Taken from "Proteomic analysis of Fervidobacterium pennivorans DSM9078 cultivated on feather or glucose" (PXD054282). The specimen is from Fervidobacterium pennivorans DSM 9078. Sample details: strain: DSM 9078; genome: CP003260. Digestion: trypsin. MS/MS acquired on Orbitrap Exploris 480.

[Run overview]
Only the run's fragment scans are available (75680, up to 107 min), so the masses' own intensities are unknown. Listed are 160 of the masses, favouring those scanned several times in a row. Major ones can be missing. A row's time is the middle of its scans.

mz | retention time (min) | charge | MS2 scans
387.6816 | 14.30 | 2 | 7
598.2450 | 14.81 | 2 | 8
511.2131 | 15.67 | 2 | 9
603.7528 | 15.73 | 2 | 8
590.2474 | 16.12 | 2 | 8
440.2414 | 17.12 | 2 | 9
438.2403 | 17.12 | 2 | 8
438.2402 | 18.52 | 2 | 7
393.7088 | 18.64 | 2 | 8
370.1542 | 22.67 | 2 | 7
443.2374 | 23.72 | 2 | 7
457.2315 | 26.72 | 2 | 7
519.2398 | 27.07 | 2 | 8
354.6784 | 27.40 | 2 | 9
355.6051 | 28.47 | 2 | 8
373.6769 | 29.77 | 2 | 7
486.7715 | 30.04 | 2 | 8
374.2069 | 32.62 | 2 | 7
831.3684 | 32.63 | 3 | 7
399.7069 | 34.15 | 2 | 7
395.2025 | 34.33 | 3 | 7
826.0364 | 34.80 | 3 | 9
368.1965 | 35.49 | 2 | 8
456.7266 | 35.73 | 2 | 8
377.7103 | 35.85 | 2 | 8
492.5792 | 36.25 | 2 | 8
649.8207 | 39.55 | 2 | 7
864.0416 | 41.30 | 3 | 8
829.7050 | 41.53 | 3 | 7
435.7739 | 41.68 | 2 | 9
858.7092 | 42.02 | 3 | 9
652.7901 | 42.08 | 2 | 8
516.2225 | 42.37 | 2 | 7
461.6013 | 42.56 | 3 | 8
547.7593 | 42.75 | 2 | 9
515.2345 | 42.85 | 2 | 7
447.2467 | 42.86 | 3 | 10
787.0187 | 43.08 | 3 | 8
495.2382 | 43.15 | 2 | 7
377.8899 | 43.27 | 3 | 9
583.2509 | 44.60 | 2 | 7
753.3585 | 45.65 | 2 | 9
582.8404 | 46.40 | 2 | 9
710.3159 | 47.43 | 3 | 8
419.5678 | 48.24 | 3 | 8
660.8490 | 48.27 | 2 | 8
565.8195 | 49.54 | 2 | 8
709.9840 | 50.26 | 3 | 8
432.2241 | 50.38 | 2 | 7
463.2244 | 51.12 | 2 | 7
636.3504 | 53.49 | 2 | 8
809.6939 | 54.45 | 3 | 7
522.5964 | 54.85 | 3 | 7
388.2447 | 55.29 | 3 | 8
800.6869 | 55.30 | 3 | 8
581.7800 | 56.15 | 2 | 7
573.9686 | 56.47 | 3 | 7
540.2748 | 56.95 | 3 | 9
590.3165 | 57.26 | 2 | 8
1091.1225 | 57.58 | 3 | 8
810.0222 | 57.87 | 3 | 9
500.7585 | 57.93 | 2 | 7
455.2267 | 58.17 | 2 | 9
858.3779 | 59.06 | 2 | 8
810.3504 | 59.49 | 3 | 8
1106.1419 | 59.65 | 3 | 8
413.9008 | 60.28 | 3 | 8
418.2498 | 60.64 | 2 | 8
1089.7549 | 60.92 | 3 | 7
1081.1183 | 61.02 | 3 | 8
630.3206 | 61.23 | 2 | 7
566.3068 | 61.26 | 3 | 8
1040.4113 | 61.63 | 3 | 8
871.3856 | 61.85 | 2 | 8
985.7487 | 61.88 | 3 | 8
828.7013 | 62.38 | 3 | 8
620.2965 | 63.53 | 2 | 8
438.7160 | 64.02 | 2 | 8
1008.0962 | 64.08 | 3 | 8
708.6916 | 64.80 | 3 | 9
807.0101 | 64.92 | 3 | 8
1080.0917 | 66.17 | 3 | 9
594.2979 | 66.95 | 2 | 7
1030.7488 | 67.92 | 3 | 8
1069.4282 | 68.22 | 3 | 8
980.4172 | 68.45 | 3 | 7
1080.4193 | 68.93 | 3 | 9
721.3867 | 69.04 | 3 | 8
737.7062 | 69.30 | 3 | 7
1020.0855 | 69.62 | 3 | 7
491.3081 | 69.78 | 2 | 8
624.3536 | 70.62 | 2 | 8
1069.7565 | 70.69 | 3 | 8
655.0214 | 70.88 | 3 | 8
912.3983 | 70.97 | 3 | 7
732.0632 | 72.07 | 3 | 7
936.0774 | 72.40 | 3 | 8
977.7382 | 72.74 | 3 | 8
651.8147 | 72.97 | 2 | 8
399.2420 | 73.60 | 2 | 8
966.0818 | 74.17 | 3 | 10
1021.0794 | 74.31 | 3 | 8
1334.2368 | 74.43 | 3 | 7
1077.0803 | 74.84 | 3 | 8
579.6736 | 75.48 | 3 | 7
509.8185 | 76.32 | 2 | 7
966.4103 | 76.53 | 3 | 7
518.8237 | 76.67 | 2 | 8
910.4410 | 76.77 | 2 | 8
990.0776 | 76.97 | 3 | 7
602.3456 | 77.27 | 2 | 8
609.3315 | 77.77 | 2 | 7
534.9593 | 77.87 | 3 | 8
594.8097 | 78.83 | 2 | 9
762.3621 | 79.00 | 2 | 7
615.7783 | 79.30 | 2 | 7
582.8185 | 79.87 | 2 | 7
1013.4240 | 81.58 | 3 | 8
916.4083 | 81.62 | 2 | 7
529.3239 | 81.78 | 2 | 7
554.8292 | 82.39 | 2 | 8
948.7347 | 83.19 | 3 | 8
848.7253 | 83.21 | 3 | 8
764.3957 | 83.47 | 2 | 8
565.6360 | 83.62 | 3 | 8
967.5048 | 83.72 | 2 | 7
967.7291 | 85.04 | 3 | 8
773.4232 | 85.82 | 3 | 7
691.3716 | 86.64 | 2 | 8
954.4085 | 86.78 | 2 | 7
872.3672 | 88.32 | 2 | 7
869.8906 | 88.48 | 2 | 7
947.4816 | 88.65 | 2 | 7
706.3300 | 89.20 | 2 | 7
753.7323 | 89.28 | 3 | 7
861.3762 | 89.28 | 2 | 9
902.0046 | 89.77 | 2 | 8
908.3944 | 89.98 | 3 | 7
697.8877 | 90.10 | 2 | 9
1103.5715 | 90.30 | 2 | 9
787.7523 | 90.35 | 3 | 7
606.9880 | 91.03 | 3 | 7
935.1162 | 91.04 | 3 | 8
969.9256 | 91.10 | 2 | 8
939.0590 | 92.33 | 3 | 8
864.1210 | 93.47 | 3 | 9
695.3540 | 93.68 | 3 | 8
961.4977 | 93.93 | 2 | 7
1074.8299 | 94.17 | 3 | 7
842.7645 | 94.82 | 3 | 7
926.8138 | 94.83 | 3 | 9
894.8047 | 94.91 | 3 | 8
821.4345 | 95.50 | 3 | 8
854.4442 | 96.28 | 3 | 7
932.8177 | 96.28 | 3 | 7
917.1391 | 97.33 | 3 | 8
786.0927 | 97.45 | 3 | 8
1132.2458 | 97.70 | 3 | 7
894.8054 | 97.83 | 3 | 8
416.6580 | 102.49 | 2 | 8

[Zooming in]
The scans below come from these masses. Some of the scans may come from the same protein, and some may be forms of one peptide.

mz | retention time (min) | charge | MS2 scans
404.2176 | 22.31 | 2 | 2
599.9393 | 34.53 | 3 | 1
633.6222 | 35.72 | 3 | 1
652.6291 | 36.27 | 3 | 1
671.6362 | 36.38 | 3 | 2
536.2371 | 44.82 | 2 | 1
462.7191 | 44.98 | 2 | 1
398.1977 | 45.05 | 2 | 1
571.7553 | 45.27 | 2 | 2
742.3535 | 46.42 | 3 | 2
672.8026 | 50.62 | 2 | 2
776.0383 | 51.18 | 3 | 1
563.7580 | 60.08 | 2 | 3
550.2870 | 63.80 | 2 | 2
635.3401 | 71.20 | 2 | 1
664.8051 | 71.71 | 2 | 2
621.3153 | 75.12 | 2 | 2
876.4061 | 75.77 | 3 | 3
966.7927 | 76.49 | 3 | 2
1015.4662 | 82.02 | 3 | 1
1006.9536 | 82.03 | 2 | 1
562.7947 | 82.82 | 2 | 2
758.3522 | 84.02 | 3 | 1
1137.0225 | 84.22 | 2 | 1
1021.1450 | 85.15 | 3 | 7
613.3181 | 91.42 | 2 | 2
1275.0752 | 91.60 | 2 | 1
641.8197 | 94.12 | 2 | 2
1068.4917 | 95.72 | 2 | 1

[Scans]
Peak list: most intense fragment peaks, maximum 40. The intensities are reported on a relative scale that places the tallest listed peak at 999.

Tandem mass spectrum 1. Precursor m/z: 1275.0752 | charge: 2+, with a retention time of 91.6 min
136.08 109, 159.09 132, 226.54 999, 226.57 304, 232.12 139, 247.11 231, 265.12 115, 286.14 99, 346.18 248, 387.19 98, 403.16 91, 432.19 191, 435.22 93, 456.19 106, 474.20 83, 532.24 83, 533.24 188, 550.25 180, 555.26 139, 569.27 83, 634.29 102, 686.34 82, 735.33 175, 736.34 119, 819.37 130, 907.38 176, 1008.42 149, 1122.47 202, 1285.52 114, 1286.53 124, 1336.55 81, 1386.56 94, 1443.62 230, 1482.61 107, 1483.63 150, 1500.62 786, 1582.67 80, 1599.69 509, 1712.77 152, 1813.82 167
Candidate: YTVADWTIVGGTYNTGDTTTHEF
Probability: 99%
Peak assignments: 432.19 y3, 533.24 y4, 634.29 y5, 735.33 y6, 907.38 y8, 1008.42 y9, 1122.47 y10, 1285.52 y11, 1386.56 y12, 1443.62 y13, 1500.62 y14, 1599.69 y15, 1712.77 y16, 1813.82 y17, 265.12 b2, 435.22 b4, 550.25 b5, 736.34 b6, 1482.61 y14-H2O, 1582.67 y15-NH3, 247.11 b2-H2O, 346.18 b3-H2O, 532.24 b5-H2O, 819.37 b7-H2O, 387.19 int. TVAD, 403.16 int. DWT, 474.20 int. ADWT, 136.08 imm Y, 159.09 imm W, 1286.53 y11 13C

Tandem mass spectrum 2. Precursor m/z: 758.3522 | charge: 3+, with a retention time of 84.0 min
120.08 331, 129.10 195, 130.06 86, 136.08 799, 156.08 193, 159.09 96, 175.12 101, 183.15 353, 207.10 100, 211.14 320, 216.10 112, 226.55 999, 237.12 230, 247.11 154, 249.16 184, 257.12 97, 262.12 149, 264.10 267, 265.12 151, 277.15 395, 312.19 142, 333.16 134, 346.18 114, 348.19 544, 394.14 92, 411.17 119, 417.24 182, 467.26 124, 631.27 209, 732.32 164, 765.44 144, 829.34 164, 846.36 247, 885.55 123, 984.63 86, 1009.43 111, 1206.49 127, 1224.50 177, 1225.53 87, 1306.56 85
Relative to scan 1, the neutral mass is about 276.10 Da lighter. Recurring here: that scan's b2. Moved by the same mass: that scan's y8 to 631.27 (y6 here), y9 to 732.32 (y7 here), y10 to 846.36 (y8 here), y11 to 1009.43 (y9 here), y14 to 1224.50 (y12 here).
Candidate: YTVADWTIVGGTYNTGDTTTH
Probability: 90%
Peak assignments: 156.08 y1, 257.12 y2, 631.27 y6, 732.32 y7, 846.36 y8, 1009.43 y9, 1224.50 y12, 265.12 b2, 829.34 y8-NH3, 1206.49 y12-H2O, 1306.56 y13-NH3, 247.11 b2-H2O, 346.18 b3-H2O, 237.12 a2, 216.10 int. GGT, 136.08 imm Y, 159.09 imm W

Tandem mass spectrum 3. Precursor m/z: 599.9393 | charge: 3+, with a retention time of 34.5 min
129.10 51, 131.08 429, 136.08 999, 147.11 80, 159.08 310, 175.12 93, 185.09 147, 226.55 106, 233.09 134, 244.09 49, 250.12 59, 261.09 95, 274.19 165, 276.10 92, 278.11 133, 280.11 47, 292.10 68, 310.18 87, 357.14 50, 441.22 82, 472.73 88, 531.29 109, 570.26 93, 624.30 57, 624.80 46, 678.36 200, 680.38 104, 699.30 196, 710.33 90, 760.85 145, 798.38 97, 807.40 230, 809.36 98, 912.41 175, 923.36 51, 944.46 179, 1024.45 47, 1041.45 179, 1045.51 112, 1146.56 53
Candidate: YNTGDTTTHEFGAEVR
Probability: 99%
Peak assignments: 175.12 y1, 274.19 y2, 531.29 y5, 678.36 y6, 807.40 y7, 944.46 y8, 472.73 y8++, 1045.51 y9, 1146.56 y10, 624.30 y11++, 710.33 y13++, 760.85 y14++, 278.11 b2, 809.36 y15-NH3++, 261.09 b2-NH3, 250.12 a2, 131.08 int. TG-CO, 159.08 int. TG, 136.08 imm Y

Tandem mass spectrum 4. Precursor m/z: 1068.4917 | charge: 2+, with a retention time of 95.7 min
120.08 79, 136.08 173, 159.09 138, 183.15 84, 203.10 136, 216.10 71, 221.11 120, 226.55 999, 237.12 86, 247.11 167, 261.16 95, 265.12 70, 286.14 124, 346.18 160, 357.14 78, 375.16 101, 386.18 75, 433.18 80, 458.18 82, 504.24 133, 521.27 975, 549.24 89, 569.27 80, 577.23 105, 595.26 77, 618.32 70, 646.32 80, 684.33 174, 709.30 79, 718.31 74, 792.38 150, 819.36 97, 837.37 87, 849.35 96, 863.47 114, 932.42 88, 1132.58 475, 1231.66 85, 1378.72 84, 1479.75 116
Relative to scan 2, the neutral mass is about 137.07 Da lighter. The peaks in common include scan 2's b2. Moved by the same mass: that scan's y7 to 595.26 (y6 here), y8 to 709.30 (y7 here).
Candidate: YTVADWTIVGGTYNTGDTTT
Probability: 90%
Peak assignments: 221.11 y2, 595.26 y6, 709.30 y7, 265.12 b2, 837.37 b7, 203.10 y2-H2O, 247.11 b2-H2O, 346.18 b3-H2O, 718.31 b6-H2O, 819.36 b7-H2O, 237.12 a2, 216.10 int. GGT, 286.14 int. VAD, 136.08 imm Y, 159.09 imm W

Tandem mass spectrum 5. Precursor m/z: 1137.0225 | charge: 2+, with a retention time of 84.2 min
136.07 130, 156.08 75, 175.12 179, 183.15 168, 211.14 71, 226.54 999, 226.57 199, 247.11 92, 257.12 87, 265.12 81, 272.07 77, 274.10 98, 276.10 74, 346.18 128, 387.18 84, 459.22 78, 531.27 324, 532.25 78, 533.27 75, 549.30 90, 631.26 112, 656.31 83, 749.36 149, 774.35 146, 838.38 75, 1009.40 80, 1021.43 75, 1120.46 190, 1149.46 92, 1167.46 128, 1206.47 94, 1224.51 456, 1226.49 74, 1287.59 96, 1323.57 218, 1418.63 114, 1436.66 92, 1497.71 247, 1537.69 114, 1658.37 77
The same neutral mass as scan 2, at another charge and at about the same time. The peaks in common include that scan's b2, y1, y2, y6 and y12.
Candidate: YTVADWTIVGGTYNTGDTTTH
Probability: 99%
Peak assignments: 156.08 y1, 257.12 y2, 459.22 y4, 631.26 y6, 1009.40 y9, 1167.46 y11, 1224.51 y12, 1323.57 y13, 1436.66 y14, 1537.69 y15, 265.12 b2, 1149.46 y11-H2O, 1418.63 y14-H2O, 247.11 b2-H2O, 346.18 b3-H2O, 387.18 int. TVAD, 136.07 imm Y

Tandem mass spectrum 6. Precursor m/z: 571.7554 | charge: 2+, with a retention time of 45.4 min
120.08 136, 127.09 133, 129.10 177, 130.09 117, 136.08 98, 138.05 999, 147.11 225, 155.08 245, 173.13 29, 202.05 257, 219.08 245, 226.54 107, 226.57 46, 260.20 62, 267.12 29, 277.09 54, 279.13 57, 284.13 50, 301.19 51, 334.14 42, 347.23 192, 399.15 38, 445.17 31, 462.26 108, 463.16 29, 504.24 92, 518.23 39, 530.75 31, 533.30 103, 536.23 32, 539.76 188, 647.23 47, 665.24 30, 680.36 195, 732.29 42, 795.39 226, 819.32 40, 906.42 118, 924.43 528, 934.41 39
Candidate: AM[+15.9949]EDFADSLK
Probability: 99%
Peak assignments: 147.11 y1, 260.20 y2, 347.23 y3, 462.26 y4, 533.30 y5, 680.36 y6, 795.39 y7, 924.43 y8, 536.23 y9++, 219.08 b2, 463.16 b4, 129.10 y1-H2O, 130.09 y1-NH3, 906.42 y8-H2O, 504.24 y9-CH4SO++, 155.08 b2-CH4SO, 284.13 b3-CH4SO, 399.15 b4-CH4SO, 732.29 b7-CH4SO, 819.32 b8-CH4SO, 539.76 precursor-CH4SO++, 277.09 int. M[+15.9949]E, 334.14 int. DFA, 120.08 imm F

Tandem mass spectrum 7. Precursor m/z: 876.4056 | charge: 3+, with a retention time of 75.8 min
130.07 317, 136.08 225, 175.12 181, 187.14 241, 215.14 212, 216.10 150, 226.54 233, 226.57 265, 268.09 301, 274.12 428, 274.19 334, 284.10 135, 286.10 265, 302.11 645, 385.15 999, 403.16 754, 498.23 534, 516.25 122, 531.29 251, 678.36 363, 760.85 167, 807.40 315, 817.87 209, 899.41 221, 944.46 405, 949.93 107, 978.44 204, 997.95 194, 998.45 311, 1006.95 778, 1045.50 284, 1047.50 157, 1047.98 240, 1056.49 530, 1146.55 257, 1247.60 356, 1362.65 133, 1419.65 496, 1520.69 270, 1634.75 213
Relative to scan 3, this peptide measures about 829.40 Da heavier. Shared peaks include scan 3's y2, y5, y6, y7, y8, y9, y10 and y14++.
Candidate: DWTIVGGTYNTGDTTTHEFGAEVR
Probability: 99%
Peak assignments: 175.12 y1, 274.19 y2, 531.29 y5, 678.36 y6, 807.40 y7, 944.46 y8, 1045.50 y9, 1146.55 y10, 1247.60 y11, 1419.65 y13, 1520.69 y14, 760.85 y14++, 1634.75 y15, 817.87 y15++, 899.41 y16++, 949.93 y17++, 978.44 y18++, 1006.95 y19++, 1056.49 y20++, 302.11 b2, 403.16 b3, 516.25 b4, 997.95 y19-H2O++, 998.45 y19-NH3++, 1047.98 y20-NH3++, 284.10 b2-H2O, 385.15 b3-H2O, 498.23 b4-H2O, 274.12 a2, 187.14 int. TI-CO, 215.14 int. TI, 216.10 int. NT, 136.08 imm Y

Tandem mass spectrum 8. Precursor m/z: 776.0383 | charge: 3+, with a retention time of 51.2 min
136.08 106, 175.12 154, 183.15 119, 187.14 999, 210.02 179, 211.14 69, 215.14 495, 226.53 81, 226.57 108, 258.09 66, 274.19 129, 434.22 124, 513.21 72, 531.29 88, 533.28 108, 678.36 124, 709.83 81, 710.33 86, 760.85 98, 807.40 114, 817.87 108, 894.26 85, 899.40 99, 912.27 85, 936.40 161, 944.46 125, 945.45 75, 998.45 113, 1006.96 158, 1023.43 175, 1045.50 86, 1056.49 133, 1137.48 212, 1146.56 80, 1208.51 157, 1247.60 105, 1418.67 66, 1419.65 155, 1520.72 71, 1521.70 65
Compared with scan 7, this peptide measures about 301.10 Da lighter. Recurring here: that scan's y11, y13, y14, y14++, y15++, y16++, y19++ and y20++. Moved by the same mass: scan 7's b4 to 215.14 (b2 here).
Candidate: TIVGGTYNTGDTTTHEFGAEVR
Probability: 99%
Peak assignments: 175.12 y1, 274.19 y2, 531.29 y5, 678.36 y6, 807.40 y7, 944.46 y8, 1045.50 y9, 1146.56 y10, 1247.60 y11, 1419.65 y13, 710.33 y13++, 1520.72 y14, 760.85 y14++, 817.87 y15++, 899.40 y16++, 1006.96 y19++, 1056.49 y20++, 215.14 b2, 998.45 y19-NH3++, 187.14 a2, 136.08 imm Y

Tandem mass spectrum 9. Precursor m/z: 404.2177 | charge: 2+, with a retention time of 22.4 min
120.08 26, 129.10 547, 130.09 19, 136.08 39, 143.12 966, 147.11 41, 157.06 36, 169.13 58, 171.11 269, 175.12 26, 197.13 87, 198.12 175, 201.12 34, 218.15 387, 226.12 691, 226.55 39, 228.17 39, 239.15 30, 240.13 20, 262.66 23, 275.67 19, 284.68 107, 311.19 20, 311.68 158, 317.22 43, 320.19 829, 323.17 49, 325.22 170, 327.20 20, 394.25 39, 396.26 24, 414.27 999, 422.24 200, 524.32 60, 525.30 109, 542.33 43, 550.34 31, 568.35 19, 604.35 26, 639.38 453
Candidate: none found

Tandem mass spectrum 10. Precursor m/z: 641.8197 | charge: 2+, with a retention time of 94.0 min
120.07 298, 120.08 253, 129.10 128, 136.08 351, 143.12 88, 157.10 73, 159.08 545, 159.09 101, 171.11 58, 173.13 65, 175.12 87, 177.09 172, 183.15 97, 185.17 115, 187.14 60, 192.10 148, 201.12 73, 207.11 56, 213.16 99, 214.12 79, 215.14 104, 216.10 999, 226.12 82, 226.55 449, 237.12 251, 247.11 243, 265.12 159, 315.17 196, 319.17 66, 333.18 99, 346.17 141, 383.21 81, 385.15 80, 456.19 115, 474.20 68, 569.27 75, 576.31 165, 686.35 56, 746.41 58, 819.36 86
Candidate: YTVADWTIVGGT
Probability: 85%
Also possible: something unlisted (prob. 15%)
Peak assignments: 120.07 y1, 177.09 y2, 333.18 y4, 265.12 b2, 159.08 y2-H2O, 216.10 y3-H2O, 315.17 y4-H2O, 247.11 b2-H2O, 346.17 b3-H2O, 819.36 b7-H2O, 237.12 a2, 129.10 int. VG-CO, 143.12 int. VA-CO, 157.10 int. VG, 171.11 int. VA, 173.13 int. TV-CO, 185.17 int. IV-CO, 187.14 int. TI-CO, 201.12 int. TV, 213.16 int. IV, 214.12 int. VGG, 215.14 int. TI, 474.20 int. ADWT, 136.08 imm Y, 159.09 imm W

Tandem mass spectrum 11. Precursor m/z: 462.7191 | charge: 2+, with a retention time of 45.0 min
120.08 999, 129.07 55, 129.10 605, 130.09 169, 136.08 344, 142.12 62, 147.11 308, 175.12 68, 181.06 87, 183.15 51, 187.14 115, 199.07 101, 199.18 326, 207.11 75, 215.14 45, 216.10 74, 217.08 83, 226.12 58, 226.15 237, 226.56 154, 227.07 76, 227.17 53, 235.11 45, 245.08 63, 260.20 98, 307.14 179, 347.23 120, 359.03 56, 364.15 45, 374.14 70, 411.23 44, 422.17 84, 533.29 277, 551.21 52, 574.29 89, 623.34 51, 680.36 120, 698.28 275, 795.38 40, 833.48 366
Compared with scan 6, the neutral mass is about 218.07 Da lighter. The peaks in common include scan 6's y1, y2, y3, y5, y6 and y7. Shifted by that mass: that scan's b4 to 245.08 (b2 here).
Candidate: EDFADSLK
Probability: 99%
Peak assignments: 147.11 y1, 260.20 y2, 347.23 y3, 533.29 y5, 680.36 y6, 795.38 y7, 245.08 b2, 129.10 y1-H2O, 130.09 y1-NH3, 227.07 b2-H2O, 374.14 b3-H2O, 217.08 a2, 364.15 a3, 120.08 imm F

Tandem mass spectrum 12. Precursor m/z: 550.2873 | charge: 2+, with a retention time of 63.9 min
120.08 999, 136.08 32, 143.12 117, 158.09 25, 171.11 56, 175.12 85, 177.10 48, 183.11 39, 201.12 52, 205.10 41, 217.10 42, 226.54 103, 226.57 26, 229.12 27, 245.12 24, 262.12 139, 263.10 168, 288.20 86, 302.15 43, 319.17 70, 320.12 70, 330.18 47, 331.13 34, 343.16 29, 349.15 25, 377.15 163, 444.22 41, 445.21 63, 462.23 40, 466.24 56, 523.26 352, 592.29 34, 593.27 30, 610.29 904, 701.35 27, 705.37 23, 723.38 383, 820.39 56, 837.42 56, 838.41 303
Candidate: GLEVYYLDK
Probability: 25%
Also possible: something unlisted (prob. 75%)
Peak assignments: 701.35 y5, 171.11 b2, 143.12 a2, 136.08 imm Y

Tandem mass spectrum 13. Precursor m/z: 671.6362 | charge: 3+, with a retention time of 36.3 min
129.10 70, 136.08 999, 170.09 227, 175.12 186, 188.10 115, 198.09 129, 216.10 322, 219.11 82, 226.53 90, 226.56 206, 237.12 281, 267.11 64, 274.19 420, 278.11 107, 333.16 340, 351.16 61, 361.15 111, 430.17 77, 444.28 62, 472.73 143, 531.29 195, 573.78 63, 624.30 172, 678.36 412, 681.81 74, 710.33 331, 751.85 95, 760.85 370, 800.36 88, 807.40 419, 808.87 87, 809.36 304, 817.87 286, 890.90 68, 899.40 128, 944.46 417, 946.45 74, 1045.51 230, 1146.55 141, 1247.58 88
Compared with scan 3, the neutral mass is about 215.09 Da heavier. Shared peaks include that scan's y7, y8, y8++, y9, y10, y11++, y13++ and y14++.
Candidate: GGTYNTGDTTTHEFGAEVR
Probability: 99%
Peak assignments: 175.12 y1, 274.19 y2, 531.29 y5, 678.36 y6, 807.40 y7, 944.46 y8, 472.73 y8++, 1045.51 y9, 1146.55 y10, 573.78 y10++, 624.30 y11++, 681.81 y12++, 710.33 y13++, 760.85 y14++, 817.87 y15++, 899.40 y16++, 216.10 b3, 751.85 y14-H2O++, 808.87 y15-H2O++, 809.36 y15-NH3++, 890.90 y16-NH3++, 198.09 b3-H2O, 361.15 b4-H2O, 188.10 a3, 267.11 int. HE, 278.11 int. YN, 136.08 imm Y

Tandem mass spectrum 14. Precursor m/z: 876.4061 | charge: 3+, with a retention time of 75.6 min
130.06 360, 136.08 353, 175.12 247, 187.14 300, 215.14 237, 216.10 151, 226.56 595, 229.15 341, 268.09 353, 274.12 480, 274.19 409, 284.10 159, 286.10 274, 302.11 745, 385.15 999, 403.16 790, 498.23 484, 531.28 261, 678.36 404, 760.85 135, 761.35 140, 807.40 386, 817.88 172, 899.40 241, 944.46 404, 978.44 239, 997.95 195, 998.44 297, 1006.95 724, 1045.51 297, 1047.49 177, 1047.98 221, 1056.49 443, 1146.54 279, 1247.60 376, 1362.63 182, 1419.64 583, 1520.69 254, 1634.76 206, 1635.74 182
The same precursor as scan 7 and at about the same time. Shared peaks include scan 7's y13, y14, y14++, y15++, y16++, y18++, y19++ and y20++.
Candidate: DWTIVGGTYNTGDTTTHEFGAEVR
Probability: 99%
Peak assignments: 175.12 y1, 274.19 y2, 531.28 y5, 678.36 y6, 807.40 y7, 944.46 y8, 1045.51 y9, 1146.54 y10, 1247.60 y11, 1362.63 y12, 1419.64 y13, 1520.69 y14, 760.85 y14++, 817.88 y15++, 899.40 y16++, 978.44 y18++, 1006.95 y19++, 1056.49 y20++, 302.11 b2, 403.16 b3, 997.95 y19-H2O++, 998.44 y19-NH3++, 1047.49 y20-H2O++, 1047.98 y20-NH3++, 284.10 b2-H2O, 385.15 b3-H2O, 498.23 b4-H2O, 274.12 a2, 187.14 int. TI-CO, 215.14 int. TI, 216.10 int. NT, 136.08 imm Y, 761.35 y14++ 13C

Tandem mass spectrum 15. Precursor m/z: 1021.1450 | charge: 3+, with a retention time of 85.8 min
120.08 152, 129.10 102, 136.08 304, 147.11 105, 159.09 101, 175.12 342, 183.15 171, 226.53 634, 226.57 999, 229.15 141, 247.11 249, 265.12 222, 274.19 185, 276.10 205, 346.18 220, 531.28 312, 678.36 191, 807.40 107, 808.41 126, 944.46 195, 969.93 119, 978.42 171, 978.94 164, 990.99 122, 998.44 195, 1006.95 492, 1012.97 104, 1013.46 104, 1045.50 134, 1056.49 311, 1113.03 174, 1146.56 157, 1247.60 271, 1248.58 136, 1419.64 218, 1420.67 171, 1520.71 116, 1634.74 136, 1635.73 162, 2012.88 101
Relative to scan 14, this peptide measures about 434.22 Da heavier. Shared peaks include scan 14's y9, y10, y11, y13, y14, y18++, y19++ and y20++.
Candidate: YTVADWTIVGGTYNTGDTTTHEFGAEVR
Probability: 99%
Peak assignments: 175.12 y1, 274.19 y2, 531.28 y5, 678.36 y6, 807.40 y7, 944.46 y8, 1045.50 y9, 1146.56 y10, 1247.60 y11, 1419.64 y13, 1520.71 y14, 1634.74 y15, 978.42 y18++, 2012.88 y19, 1006.95 y19++, 1056.49 y20++, 1113.03 y21++, 265.12 b2, 969.93 y18-NH3++, 998.44 y19-NH3++, 247.11 b2-H2O, 346.18 b3-H2O, 120.08 imm F, 136.08 imm Y, 159.09 imm W

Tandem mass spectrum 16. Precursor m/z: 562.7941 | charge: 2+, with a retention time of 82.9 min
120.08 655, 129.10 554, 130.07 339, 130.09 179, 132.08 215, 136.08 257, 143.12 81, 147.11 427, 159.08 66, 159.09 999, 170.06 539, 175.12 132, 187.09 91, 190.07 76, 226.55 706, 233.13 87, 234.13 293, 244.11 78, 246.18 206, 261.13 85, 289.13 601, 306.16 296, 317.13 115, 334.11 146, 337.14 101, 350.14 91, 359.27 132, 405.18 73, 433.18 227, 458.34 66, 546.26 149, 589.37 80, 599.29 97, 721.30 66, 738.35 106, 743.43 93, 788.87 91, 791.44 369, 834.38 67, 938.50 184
Candidate: WFSDMVLVK
Probability: 99%
Peak assignments: 147.11 y1, 246.18 y2, 359.27 y3, 458.34 y4, 589.37 y5, 791.44 y7, 938.50 y8, 129.10 y1-H2O, 130.09 y1-NH3, 306.16 a2, 334.11 int. SDM, 350.14 int. FSD, 433.18 int. SDMV, 120.08 imm F, 159.09 imm W

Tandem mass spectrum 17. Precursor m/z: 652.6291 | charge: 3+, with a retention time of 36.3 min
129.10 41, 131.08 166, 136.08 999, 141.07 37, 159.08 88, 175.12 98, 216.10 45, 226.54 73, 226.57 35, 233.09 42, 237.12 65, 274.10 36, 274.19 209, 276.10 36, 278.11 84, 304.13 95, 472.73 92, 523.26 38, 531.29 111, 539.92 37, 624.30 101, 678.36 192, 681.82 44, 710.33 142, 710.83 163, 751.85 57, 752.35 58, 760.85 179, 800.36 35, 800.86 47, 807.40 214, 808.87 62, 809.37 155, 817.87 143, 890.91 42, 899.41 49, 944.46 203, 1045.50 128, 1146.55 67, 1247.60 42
Relative to scan 13, the neutral mass is about 57.02 Da lighter. The peaks in common include that scan's y9, y10, y11++, y12++, y13++, y14++, y15++ and y16++. Shifted by that mass: scan 13's b3 to 159.08 (b2 here).
Candidate: GTYNTGDTTTHEFGAEVR
Probability: 99%
Peak assignments: 175.12 y1, 274.19 y2, 531.29 y5, 678.36 y6, 807.40 y7, 944.46 y8, 472.73 y8++, 1045.50 y9, 523.26 y9++, 1146.55 y10, 1247.60 y11, 624.30 y11++, 681.82 y12++, 710.33 y13++, 760.85 y14++, 817.87 y15++, 899.41 y16++, 159.08 b2, 751.85 y14-H2O++, 808.87 y15-H2O++, 809.37 y15-NH3++, 141.07 b2-H2O, 304.13 b3-H2O, 131.08 a2, 216.10 int. NT, 274.10 int. TGD, 278.11 int. YN, 136.08 imm Y, 710.83 y13++ 13C, 752.35 y14-H2O++ 13C

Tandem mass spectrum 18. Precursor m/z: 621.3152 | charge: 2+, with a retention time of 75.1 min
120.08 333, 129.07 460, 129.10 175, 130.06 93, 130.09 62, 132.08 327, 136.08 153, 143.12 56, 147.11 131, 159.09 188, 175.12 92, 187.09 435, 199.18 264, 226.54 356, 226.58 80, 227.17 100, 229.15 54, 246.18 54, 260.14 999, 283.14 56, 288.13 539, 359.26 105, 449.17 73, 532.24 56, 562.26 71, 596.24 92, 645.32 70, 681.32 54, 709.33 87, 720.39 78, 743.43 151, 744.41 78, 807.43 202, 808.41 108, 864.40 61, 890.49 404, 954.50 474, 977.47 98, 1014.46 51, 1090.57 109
Against scan 16, the neutral mass is about 117.04 Da heavier. The peaks in common include that scan's y1, y2 and y3.
Candidate: TWFSDM[+15.9949]VLVK
Probability: 99%
Peak assignments: 147.11 y1, 246.18 y2, 359.26 y3, 720.39 y6, 807.43 y7, 954.50 y8, 288.13 b2, 129.10 y1-H2O, 130.09 y1-NH3, 229.15 y2-NH3, 743.43 y7-CH4SO, 890.49 y8-CH4SO, 260.14 a2, 449.17 int. SDM[+15.9949]V, 120.08 imm F, 159.09 imm W

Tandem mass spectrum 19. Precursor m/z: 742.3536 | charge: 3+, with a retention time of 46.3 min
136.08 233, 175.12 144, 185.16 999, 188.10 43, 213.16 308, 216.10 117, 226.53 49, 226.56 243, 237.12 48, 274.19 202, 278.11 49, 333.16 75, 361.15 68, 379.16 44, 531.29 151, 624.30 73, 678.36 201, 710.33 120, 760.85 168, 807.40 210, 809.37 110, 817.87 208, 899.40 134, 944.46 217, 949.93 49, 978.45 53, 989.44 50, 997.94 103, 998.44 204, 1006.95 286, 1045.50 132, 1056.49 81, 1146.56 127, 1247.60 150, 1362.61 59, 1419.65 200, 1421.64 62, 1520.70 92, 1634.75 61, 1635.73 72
Compared with scan 8, the neutral mass is about 101.05 Da lighter. Recurring here: scan 8's y13, y13++, y14, y14++, y15++, y16++, y19++ and y20++.
Candidate: IVGGTYNTGDTTTHEFGAEVR
Probability: 99%
Peak assignments: 175.12 y1, 274.19 y2, 531.29 y5, 678.36 y6, 807.40 y7, 944.46 y8, 1045.50 y9, 1146.56 y10, 1247.60 y11, 624.30 y11++, 1419.65 y13, 710.33 y13++, 1520.70 y14, 760.85 y14++, 1634.75 y15, 817.87 y15++, 899.40 y16++, 949.93 y17++, 1006.95 y19++, 1056.49 y20++, 213.16 b2, 978.45 b10, 809.37 y15-NH3++, 997.94 y19-H2O++, 998.44 y19-NH3++, 185.16 a2, 188.10 int. NT-CO, 216.10 int. NT, 278.11 int. YN, 361.15 int. TYN-H2O, 379.16 int. TYN, 136.08 imm Y

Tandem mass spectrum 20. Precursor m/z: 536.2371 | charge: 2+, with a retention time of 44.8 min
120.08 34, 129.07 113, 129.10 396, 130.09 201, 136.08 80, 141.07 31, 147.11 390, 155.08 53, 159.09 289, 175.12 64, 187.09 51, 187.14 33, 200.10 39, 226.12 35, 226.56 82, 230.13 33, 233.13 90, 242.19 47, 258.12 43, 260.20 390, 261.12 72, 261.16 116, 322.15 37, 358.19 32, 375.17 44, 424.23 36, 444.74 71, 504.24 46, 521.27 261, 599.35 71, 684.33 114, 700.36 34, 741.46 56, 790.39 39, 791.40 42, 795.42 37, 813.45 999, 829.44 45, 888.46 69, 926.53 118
Candidate: no reliable match

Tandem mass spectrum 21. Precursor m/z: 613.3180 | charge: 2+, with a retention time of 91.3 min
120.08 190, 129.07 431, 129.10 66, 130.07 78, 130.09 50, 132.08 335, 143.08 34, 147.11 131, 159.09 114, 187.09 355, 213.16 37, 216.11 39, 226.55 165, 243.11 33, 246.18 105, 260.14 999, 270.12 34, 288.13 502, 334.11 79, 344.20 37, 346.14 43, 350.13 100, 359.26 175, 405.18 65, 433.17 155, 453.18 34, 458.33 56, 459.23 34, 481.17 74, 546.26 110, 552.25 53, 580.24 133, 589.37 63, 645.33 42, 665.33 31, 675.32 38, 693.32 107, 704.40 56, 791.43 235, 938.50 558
Relative to scan 18, the neutral mass is about 15.99 Da lighter. Recurring here: scan 18's b2, y1, y2 and y3. Moved by the same mass: scan 18's y6 to 704.40, y7 to 791.43, y8 to 938.50.
Candidate: TWFSDMVLVK
Probability: 99%
Peak assignments: 147.11 y1, 246.18 y2, 359.26 y3, 458.33 y4, 589.37 y5, 704.40 y6, 791.43 y7, 938.50 y8, 288.13 b2, 129.10 y1-H2O, 130.09 y1-NH3, 270.12 b2-H2O, 260.14 a2, 213.16 int. VL, 334.11 int. SDM, 344.20 int. MVL, 346.14 int. DMV, 350.13 int. FSD, 433.17 int. SDMV, 459.23 int. DMVL, 481.17 int. FSDM, 120.08 imm F, 159.09 imm W

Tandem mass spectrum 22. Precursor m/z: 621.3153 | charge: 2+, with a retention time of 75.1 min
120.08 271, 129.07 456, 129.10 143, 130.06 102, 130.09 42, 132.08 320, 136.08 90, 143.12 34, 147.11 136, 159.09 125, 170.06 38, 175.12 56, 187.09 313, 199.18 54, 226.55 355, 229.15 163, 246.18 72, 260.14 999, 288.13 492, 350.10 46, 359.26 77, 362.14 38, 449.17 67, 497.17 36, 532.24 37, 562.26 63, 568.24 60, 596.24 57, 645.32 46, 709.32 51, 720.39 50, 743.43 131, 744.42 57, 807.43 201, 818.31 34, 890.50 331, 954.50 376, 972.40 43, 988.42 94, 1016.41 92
The same precursor as scan 18 and at about the same time. The peaks in common include that scan's b2, y1, y2, y3, y6, y7 and y8.
Candidate: TWFSDM[+15.9949]VLVK
Probability: 99%
Peak assignments: 147.11 y1, 246.18 y2, 359.26 y3, 720.39 y6, 807.43 y7, 954.50 y8, 288.13 b2, 129.10 y1-H2O, 130.09 y1-NH3, 229.15 y2-NH3, 743.43 y7-CH4SO, 890.50 y8-CH4SO, 260.14 a2, 350.10 int. SDM[+15.9949], 362.14 int. DM[+15.9949]V, 449.17 int. SDM[+15.9949]V, 497.17 int. FSDM[+15.9949], 120.08 imm F, 159.09 imm W

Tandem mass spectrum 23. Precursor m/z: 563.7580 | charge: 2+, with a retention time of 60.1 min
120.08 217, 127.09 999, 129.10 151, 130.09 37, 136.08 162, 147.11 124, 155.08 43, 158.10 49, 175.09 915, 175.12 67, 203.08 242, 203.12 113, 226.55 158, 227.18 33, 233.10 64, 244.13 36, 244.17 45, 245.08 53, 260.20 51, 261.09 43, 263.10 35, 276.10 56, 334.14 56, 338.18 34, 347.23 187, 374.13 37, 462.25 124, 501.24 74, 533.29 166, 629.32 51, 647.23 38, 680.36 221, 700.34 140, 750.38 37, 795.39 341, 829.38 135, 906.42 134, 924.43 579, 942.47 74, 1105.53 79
Against scan 6, the neutral mass is about 15.99 Da lighter. Recurring here: that scan's y1, y2, y3, y4, y5, y6, y7 and y8. Moved by the same mass: scan 6's b2 to 203.08.
Candidate: AMEDFADSLK
Probability: 99%
Peak assignments: 147.11 y1, 260.20 y2, 347.23 y3, 462.25 y4, 533.29 y5, 680.36 y6, 795.39 y7, 924.43 y8, 203.08 b2, 129.10 y1-H2O, 130.09 y1-NH3, 906.42 y8-H2O, 175.09 a2, 233.10 int. ME-CO, 245.08 int. ED, 261.09 int. ME, 263.10 int. DF, 334.14 int. DFA, 120.08 imm F

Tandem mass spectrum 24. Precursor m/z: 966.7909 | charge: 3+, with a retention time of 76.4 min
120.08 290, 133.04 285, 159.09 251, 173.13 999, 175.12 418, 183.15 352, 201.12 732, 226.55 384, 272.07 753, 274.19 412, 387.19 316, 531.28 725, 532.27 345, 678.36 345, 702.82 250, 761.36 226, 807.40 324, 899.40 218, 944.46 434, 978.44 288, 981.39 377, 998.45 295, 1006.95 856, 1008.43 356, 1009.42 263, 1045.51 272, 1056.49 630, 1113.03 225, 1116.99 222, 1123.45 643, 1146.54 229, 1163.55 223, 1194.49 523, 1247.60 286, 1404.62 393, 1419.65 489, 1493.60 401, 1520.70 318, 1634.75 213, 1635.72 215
Against scan 15, the neutral mass is about 163.06 Da lighter. The peaks in common include that scan's y11, y13, y14, y15, y18++, y19++, y20++ and y21++.
Candidate: TVADWTIVGGTYNTGDTTTHEFGAEVR
Probability: 99%
Peak assignments: 175.12 y1, 274.19 y2, 678.36 y6, 807.40 y7, 944.46 y8, 1045.51 y9, 1146.54 y10, 1247.60 y11, 1419.65 y13, 1520.70 y14, 1634.75 y15, 899.40 y16++, 978.44 y18++, 1006.95 y19++, 1056.49 y20++, 1113.03 y21++, 1163.55 y22++, 201.12 b2, 387.19 b4, 998.45 y19-NH3++, 173.13 a2, 120.08 imm F, 159.09 imm W

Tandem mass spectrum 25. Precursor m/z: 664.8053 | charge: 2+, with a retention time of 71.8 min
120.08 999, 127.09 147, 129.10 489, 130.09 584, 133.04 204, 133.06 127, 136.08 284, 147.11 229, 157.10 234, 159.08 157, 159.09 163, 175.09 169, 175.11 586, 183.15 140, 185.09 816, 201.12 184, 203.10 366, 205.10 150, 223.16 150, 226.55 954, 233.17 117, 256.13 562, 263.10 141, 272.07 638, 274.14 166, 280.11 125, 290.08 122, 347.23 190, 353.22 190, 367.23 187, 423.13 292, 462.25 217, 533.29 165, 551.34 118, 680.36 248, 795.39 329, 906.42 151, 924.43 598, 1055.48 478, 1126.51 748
Against scan 23, the neutral mass is about 202.09 Da heavier. Shared peaks include scan 23's y1, y3, y4, y5, y6, y7 and y8.
Candidate: TTAMEDFADSLK
Probability: 99%
Peak assignments: 147.11 y1, 347.23 y3, 462.25 y4, 533.29 y5, 680.36 y6, 795.39 y7, 924.43 y8, 1055.48 y9, 1126.51 y10, 203.10 b2, 274.14 b3, 129.10 y1-H2O, 130.09 y1-NH3, 906.42 y8-H2O, 185.09 b2-H2O, 256.13 b3-H2O, 175.11 a2, 201.12 int. SL, 263.10 int. DF, 120.08 imm F

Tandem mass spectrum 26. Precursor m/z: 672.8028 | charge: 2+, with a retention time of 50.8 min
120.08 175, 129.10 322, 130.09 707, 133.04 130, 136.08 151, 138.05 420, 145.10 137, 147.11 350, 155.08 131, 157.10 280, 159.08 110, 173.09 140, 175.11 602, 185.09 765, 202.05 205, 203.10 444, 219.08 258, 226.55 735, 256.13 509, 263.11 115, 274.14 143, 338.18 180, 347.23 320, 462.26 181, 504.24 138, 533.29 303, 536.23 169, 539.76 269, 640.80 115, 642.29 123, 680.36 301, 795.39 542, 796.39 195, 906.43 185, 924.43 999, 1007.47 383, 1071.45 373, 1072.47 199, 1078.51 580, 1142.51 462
Against scan 25, this peptide measures about 16.00 Da heavier. Shared peaks include that scan's b3, y1, y3, y4, y5, y6, y7 and y8. Shifted by that mass: that scan's y9 to 1071.45, y10 to 1142.51.
Candidate: TTAM[+15.9949]EDFADSLK
Probability: 99%
Peak assignments: 147.11 y1, 347.23 y3, 462.26 y4, 533.29 y5, 680.36 y6, 795.39 y7, 924.43 y8, 1071.45 y9, 536.23 y9++, 1142.51 y10, 203.10 b2, 274.14 b3, 129.10 y1-H2O, 130.09 y1-NH3, 906.43 y8-H2O, 1007.47 y9-CH4SO, 504.24 y9-CH4SO++, 1078.51 y10-CH4SO, 185.09 b2-H2O, 256.13 b3-H2O, 175.11 a2, 640.80 precursor-CH4SO++, 145.10 int. TA-CO, 155.08 int. TA-H2O, 173.09 int. TA, 219.08 int. AM[+15.9949], 120.08 imm F

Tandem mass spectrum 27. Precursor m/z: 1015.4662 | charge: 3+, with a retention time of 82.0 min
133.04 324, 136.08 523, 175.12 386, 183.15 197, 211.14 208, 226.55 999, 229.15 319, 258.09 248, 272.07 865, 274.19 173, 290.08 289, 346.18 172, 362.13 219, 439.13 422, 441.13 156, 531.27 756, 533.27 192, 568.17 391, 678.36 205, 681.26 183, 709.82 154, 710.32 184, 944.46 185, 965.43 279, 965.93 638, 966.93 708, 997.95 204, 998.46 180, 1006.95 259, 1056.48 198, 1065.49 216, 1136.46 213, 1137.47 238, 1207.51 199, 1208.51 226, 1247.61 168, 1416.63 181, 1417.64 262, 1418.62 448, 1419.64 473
Candidate: not identified

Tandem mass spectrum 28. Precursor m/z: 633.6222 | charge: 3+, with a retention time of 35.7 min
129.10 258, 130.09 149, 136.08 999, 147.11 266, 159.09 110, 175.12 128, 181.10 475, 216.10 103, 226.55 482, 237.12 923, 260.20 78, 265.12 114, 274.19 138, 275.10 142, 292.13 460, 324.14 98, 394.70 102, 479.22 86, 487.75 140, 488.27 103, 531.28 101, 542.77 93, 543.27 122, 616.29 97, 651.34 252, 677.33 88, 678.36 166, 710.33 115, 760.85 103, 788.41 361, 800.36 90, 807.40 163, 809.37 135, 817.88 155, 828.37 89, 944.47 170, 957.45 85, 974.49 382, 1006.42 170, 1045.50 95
Compared with scan 17, this peptide measures about 57.02 Da lighter. Shared peaks include scan 17's y5, y6, y7, y8, y9, y13++, y14++ and y15++.
Candidate: TYNTGDTTTHEFGAEVR
Probability: 99%
Peak assignments: 175.12 y1, 274.19 y2, 531.28 y5, 678.36 y6, 807.40 y7, 944.47 y8, 1045.50 y9, 710.33 y13++, 760.85 y14++, 817.88 y15++, 265.12 b2, 809.37 y15-NH3++, 237.12 a2, 216.10 int. NT, 136.08 imm Y

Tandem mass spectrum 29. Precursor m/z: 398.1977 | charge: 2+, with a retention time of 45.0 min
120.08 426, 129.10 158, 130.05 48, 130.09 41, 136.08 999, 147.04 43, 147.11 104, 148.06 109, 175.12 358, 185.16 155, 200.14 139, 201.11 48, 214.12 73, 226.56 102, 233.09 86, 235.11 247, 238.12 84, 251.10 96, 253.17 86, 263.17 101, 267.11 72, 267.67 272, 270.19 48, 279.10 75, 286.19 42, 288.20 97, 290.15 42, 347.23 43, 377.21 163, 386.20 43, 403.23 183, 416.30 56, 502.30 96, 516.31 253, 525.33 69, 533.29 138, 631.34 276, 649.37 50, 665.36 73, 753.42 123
Candidate: DFADSLK
Probability: 35%
Also possible: something unlisted (prob. 65%)
Peak assignments: 147.11 y1, 347.23 y3, 533.29 y5, 129.10 y1-H2O, 130.09 y1-NH3, 235.11 a2, 120.08 imm F

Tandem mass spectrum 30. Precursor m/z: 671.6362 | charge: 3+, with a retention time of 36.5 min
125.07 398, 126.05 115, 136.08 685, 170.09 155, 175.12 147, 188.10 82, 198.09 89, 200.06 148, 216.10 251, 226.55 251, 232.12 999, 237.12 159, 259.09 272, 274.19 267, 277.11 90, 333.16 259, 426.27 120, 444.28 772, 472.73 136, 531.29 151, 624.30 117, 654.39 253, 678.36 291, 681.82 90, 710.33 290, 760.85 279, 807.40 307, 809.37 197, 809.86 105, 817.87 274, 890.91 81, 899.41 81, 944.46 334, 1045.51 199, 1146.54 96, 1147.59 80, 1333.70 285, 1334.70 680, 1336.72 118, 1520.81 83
Same precursor as scan 13 and at about the same time. Shared peaks include scan 13's y8++, y9, y11++, y12++, y13++, y14++, y15++ and y16++.
Candidate: GGTYNTGDTTTHEFGAEVR
Probability: 99%
Peak assignments: 175.12 y1, 274.19 y2, 531.29 y5, 678.36 y6, 807.40 y7, 944.46 y8, 472.73 y8++, 1045.51 y9, 624.30 y11++, 681.82 y12++, 710.33 y13++, 760.85 y14++, 817.87 y15++, 899.41 y16++, 216.10 b3, 809.37 y15-NH3++, 198.09 b3-H2O, 188.10 a3, 136.08 imm Y

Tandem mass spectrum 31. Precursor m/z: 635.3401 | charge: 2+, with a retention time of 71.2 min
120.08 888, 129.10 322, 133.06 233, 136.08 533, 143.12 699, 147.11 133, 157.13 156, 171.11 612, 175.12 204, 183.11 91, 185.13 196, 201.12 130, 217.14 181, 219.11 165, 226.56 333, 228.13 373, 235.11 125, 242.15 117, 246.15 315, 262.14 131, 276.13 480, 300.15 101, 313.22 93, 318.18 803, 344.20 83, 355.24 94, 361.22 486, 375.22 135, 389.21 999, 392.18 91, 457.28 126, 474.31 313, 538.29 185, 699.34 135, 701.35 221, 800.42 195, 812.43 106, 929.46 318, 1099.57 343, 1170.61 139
Candidate: VAGLEVYYLDK
Probability: 99%
Peak assignments: 147.11 y1, 262.14 y2, 375.22 y3, 538.29 y4, 701.35 y5, 800.42 y6, 929.46 y7, 1099.57 y9, 1170.61 y10, 171.11 b2, 228.13 b3, 129.10 y1-H2O, 143.12 a2, 242.15 int. AGL, 300.15 int. GLE, 392.18 int. EVY, 136.08 imm Y

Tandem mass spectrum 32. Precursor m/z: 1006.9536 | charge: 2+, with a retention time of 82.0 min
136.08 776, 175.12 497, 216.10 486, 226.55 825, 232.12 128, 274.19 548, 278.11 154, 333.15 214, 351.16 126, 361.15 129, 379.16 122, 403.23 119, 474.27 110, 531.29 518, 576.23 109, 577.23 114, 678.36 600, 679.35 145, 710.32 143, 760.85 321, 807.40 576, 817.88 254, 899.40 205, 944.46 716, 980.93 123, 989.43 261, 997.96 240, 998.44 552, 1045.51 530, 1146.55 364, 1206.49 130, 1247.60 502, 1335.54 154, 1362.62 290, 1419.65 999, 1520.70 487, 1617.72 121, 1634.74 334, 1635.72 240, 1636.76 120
The same neutral mass as scan 13, in a different charge state, but 46 min later. Recurring here: that scan's y7, y8, y9, y10, y13++, y14++, y15++ and y16++.
Candidate: GGTYNTGDTTTHEFGAEVR
Probability: 99%
Peak assignments: 175.12 y1, 274.19 y2, 403.23 y3, 474.27 y4, 531.29 y5, 678.36 y6, 807.40 y7, 944.46 y8, 1045.51 y9, 1146.55 y10, 1247.60 y11, 1362.62 y12, 1419.65 y13, 710.32 y13++, 1520.70 y14, 760.85 y14++, 1634.74 y15, 817.88 y15++, 899.40 y16++, 216.10 b3, 379.16 b4, 1206.49 b12, 1335.54 b13, 1617.72 y15-NH3, 361.15 b4-H2O, 577.23 b6-NH3, 351.16 a4, 998.44 precursor-NH3++, 278.11 int. YN, 136.08 imm Y

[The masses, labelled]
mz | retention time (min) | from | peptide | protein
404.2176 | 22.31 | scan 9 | not assigned | -
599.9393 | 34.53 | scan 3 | YNTGDTTTHEFGAEVR | Uncharacterized protein (H9UEN0)
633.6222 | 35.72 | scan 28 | TYNTGDTTTHEFGAEVR | Uncharacterized protein (H9UEN0)
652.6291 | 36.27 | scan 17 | GTYNTGDTTTHEFGAEVR | Uncharacterized protein (H9UEN0)
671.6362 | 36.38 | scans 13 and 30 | GGTYNTGDTTTHEFGAEVR | Uncharacterized protein (H9UEN0)
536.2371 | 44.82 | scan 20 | not assigned | -
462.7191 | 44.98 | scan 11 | EDFADSLK | Uncharacterized protein (H9UEN0)
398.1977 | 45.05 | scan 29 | DFADSLK (only a guess) | Uncharacterized protein (H9UEN0), if the peptide is right
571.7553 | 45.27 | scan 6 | AM[+15.9949]EDFADSLK | Uncharacterized protein (H9UEN0)
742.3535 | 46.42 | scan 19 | IVGGTYNTGDTTTHEFGAEVR | Uncharacterized protein (H9UEN0)
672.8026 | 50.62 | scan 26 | TTAM[+15.9949]EDFADSLK | Uncharacterized protein (H9UEN0)
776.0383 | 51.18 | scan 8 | TIVGGTYNTGDTTTHEFGAEVR | Uncharacterized protein (H9UEN0)
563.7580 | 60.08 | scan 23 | AMEDFADSLK | Uncharacterized protein (H9UEN0)
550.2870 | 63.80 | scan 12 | GLEVYYLDK (only a guess) | Uncharacterized protein (H9UEN0), if the peptide is right
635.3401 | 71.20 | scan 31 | VAGLEVYYLDK | Uncharacterized protein (H9UEN0)
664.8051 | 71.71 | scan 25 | TTAMEDFADSLK | Uncharacterized protein (H9UEN0)
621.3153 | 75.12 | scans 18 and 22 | TWFSDM[+15.9949]VLVK | Uncharacterized protein (H9UEN0)
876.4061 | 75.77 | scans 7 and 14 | DWTIVGGTYNTGDTTTHEFGAEVR | Uncharacterized protein (H9UEN0)
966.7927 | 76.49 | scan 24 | TVADWTIVGGTYNTGDTTTHEFGAEVR | Uncharacterized protein (H9UEN0)
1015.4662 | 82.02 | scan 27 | not assigned | -
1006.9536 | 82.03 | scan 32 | GGTYNTGDTTTHEFGAEVR | Uncharacterized protein (H9UEN0)
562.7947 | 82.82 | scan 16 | WFSDMVLVK | Uncharacterized protein (H9UEN0)
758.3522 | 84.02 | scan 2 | YTVADWTIVGGTYNTGDTTTH | Uncharacterized protein (H9UEN0)
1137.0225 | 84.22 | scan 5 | YTVADWTIVGGTYNTGDTTTH | Uncharacterized protein (H9UEN0)
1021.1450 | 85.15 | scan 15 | YTVADWTIVGGTYNTGDTTTHEFGAEVR | Uncharacterized protein (H9UEN0)
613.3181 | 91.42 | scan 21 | TWFSDMVLVK | Uncharacterized protein (H9UEN0)
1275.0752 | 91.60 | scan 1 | YTVADWTIVGGTYNTGDTTTHEF | Uncharacterized protein (H9UEN0)
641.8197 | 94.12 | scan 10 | YTVADWTIVGGT | Uncharacterized protein (H9UEN0)
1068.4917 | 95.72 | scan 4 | YTVADWTIVGGTYNTGDTTT | Uncharacterized protein (H9UEN0)

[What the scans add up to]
- Scans 1, 2, 3, 4, 5, 6, 7, 8, 10, 11, 13, 14, 15, 16, 17, 18, 19, 21, 22, 23, 24, 25, 26, 28, 30, 31 and 32: 19 peptides of Uncharacterized protein (Ferpe_1924, H9UEN0). These scans cover residues 127-138, 144-154 and 161-198 of its 445 residues. Scans 12 and 29 may belong here too.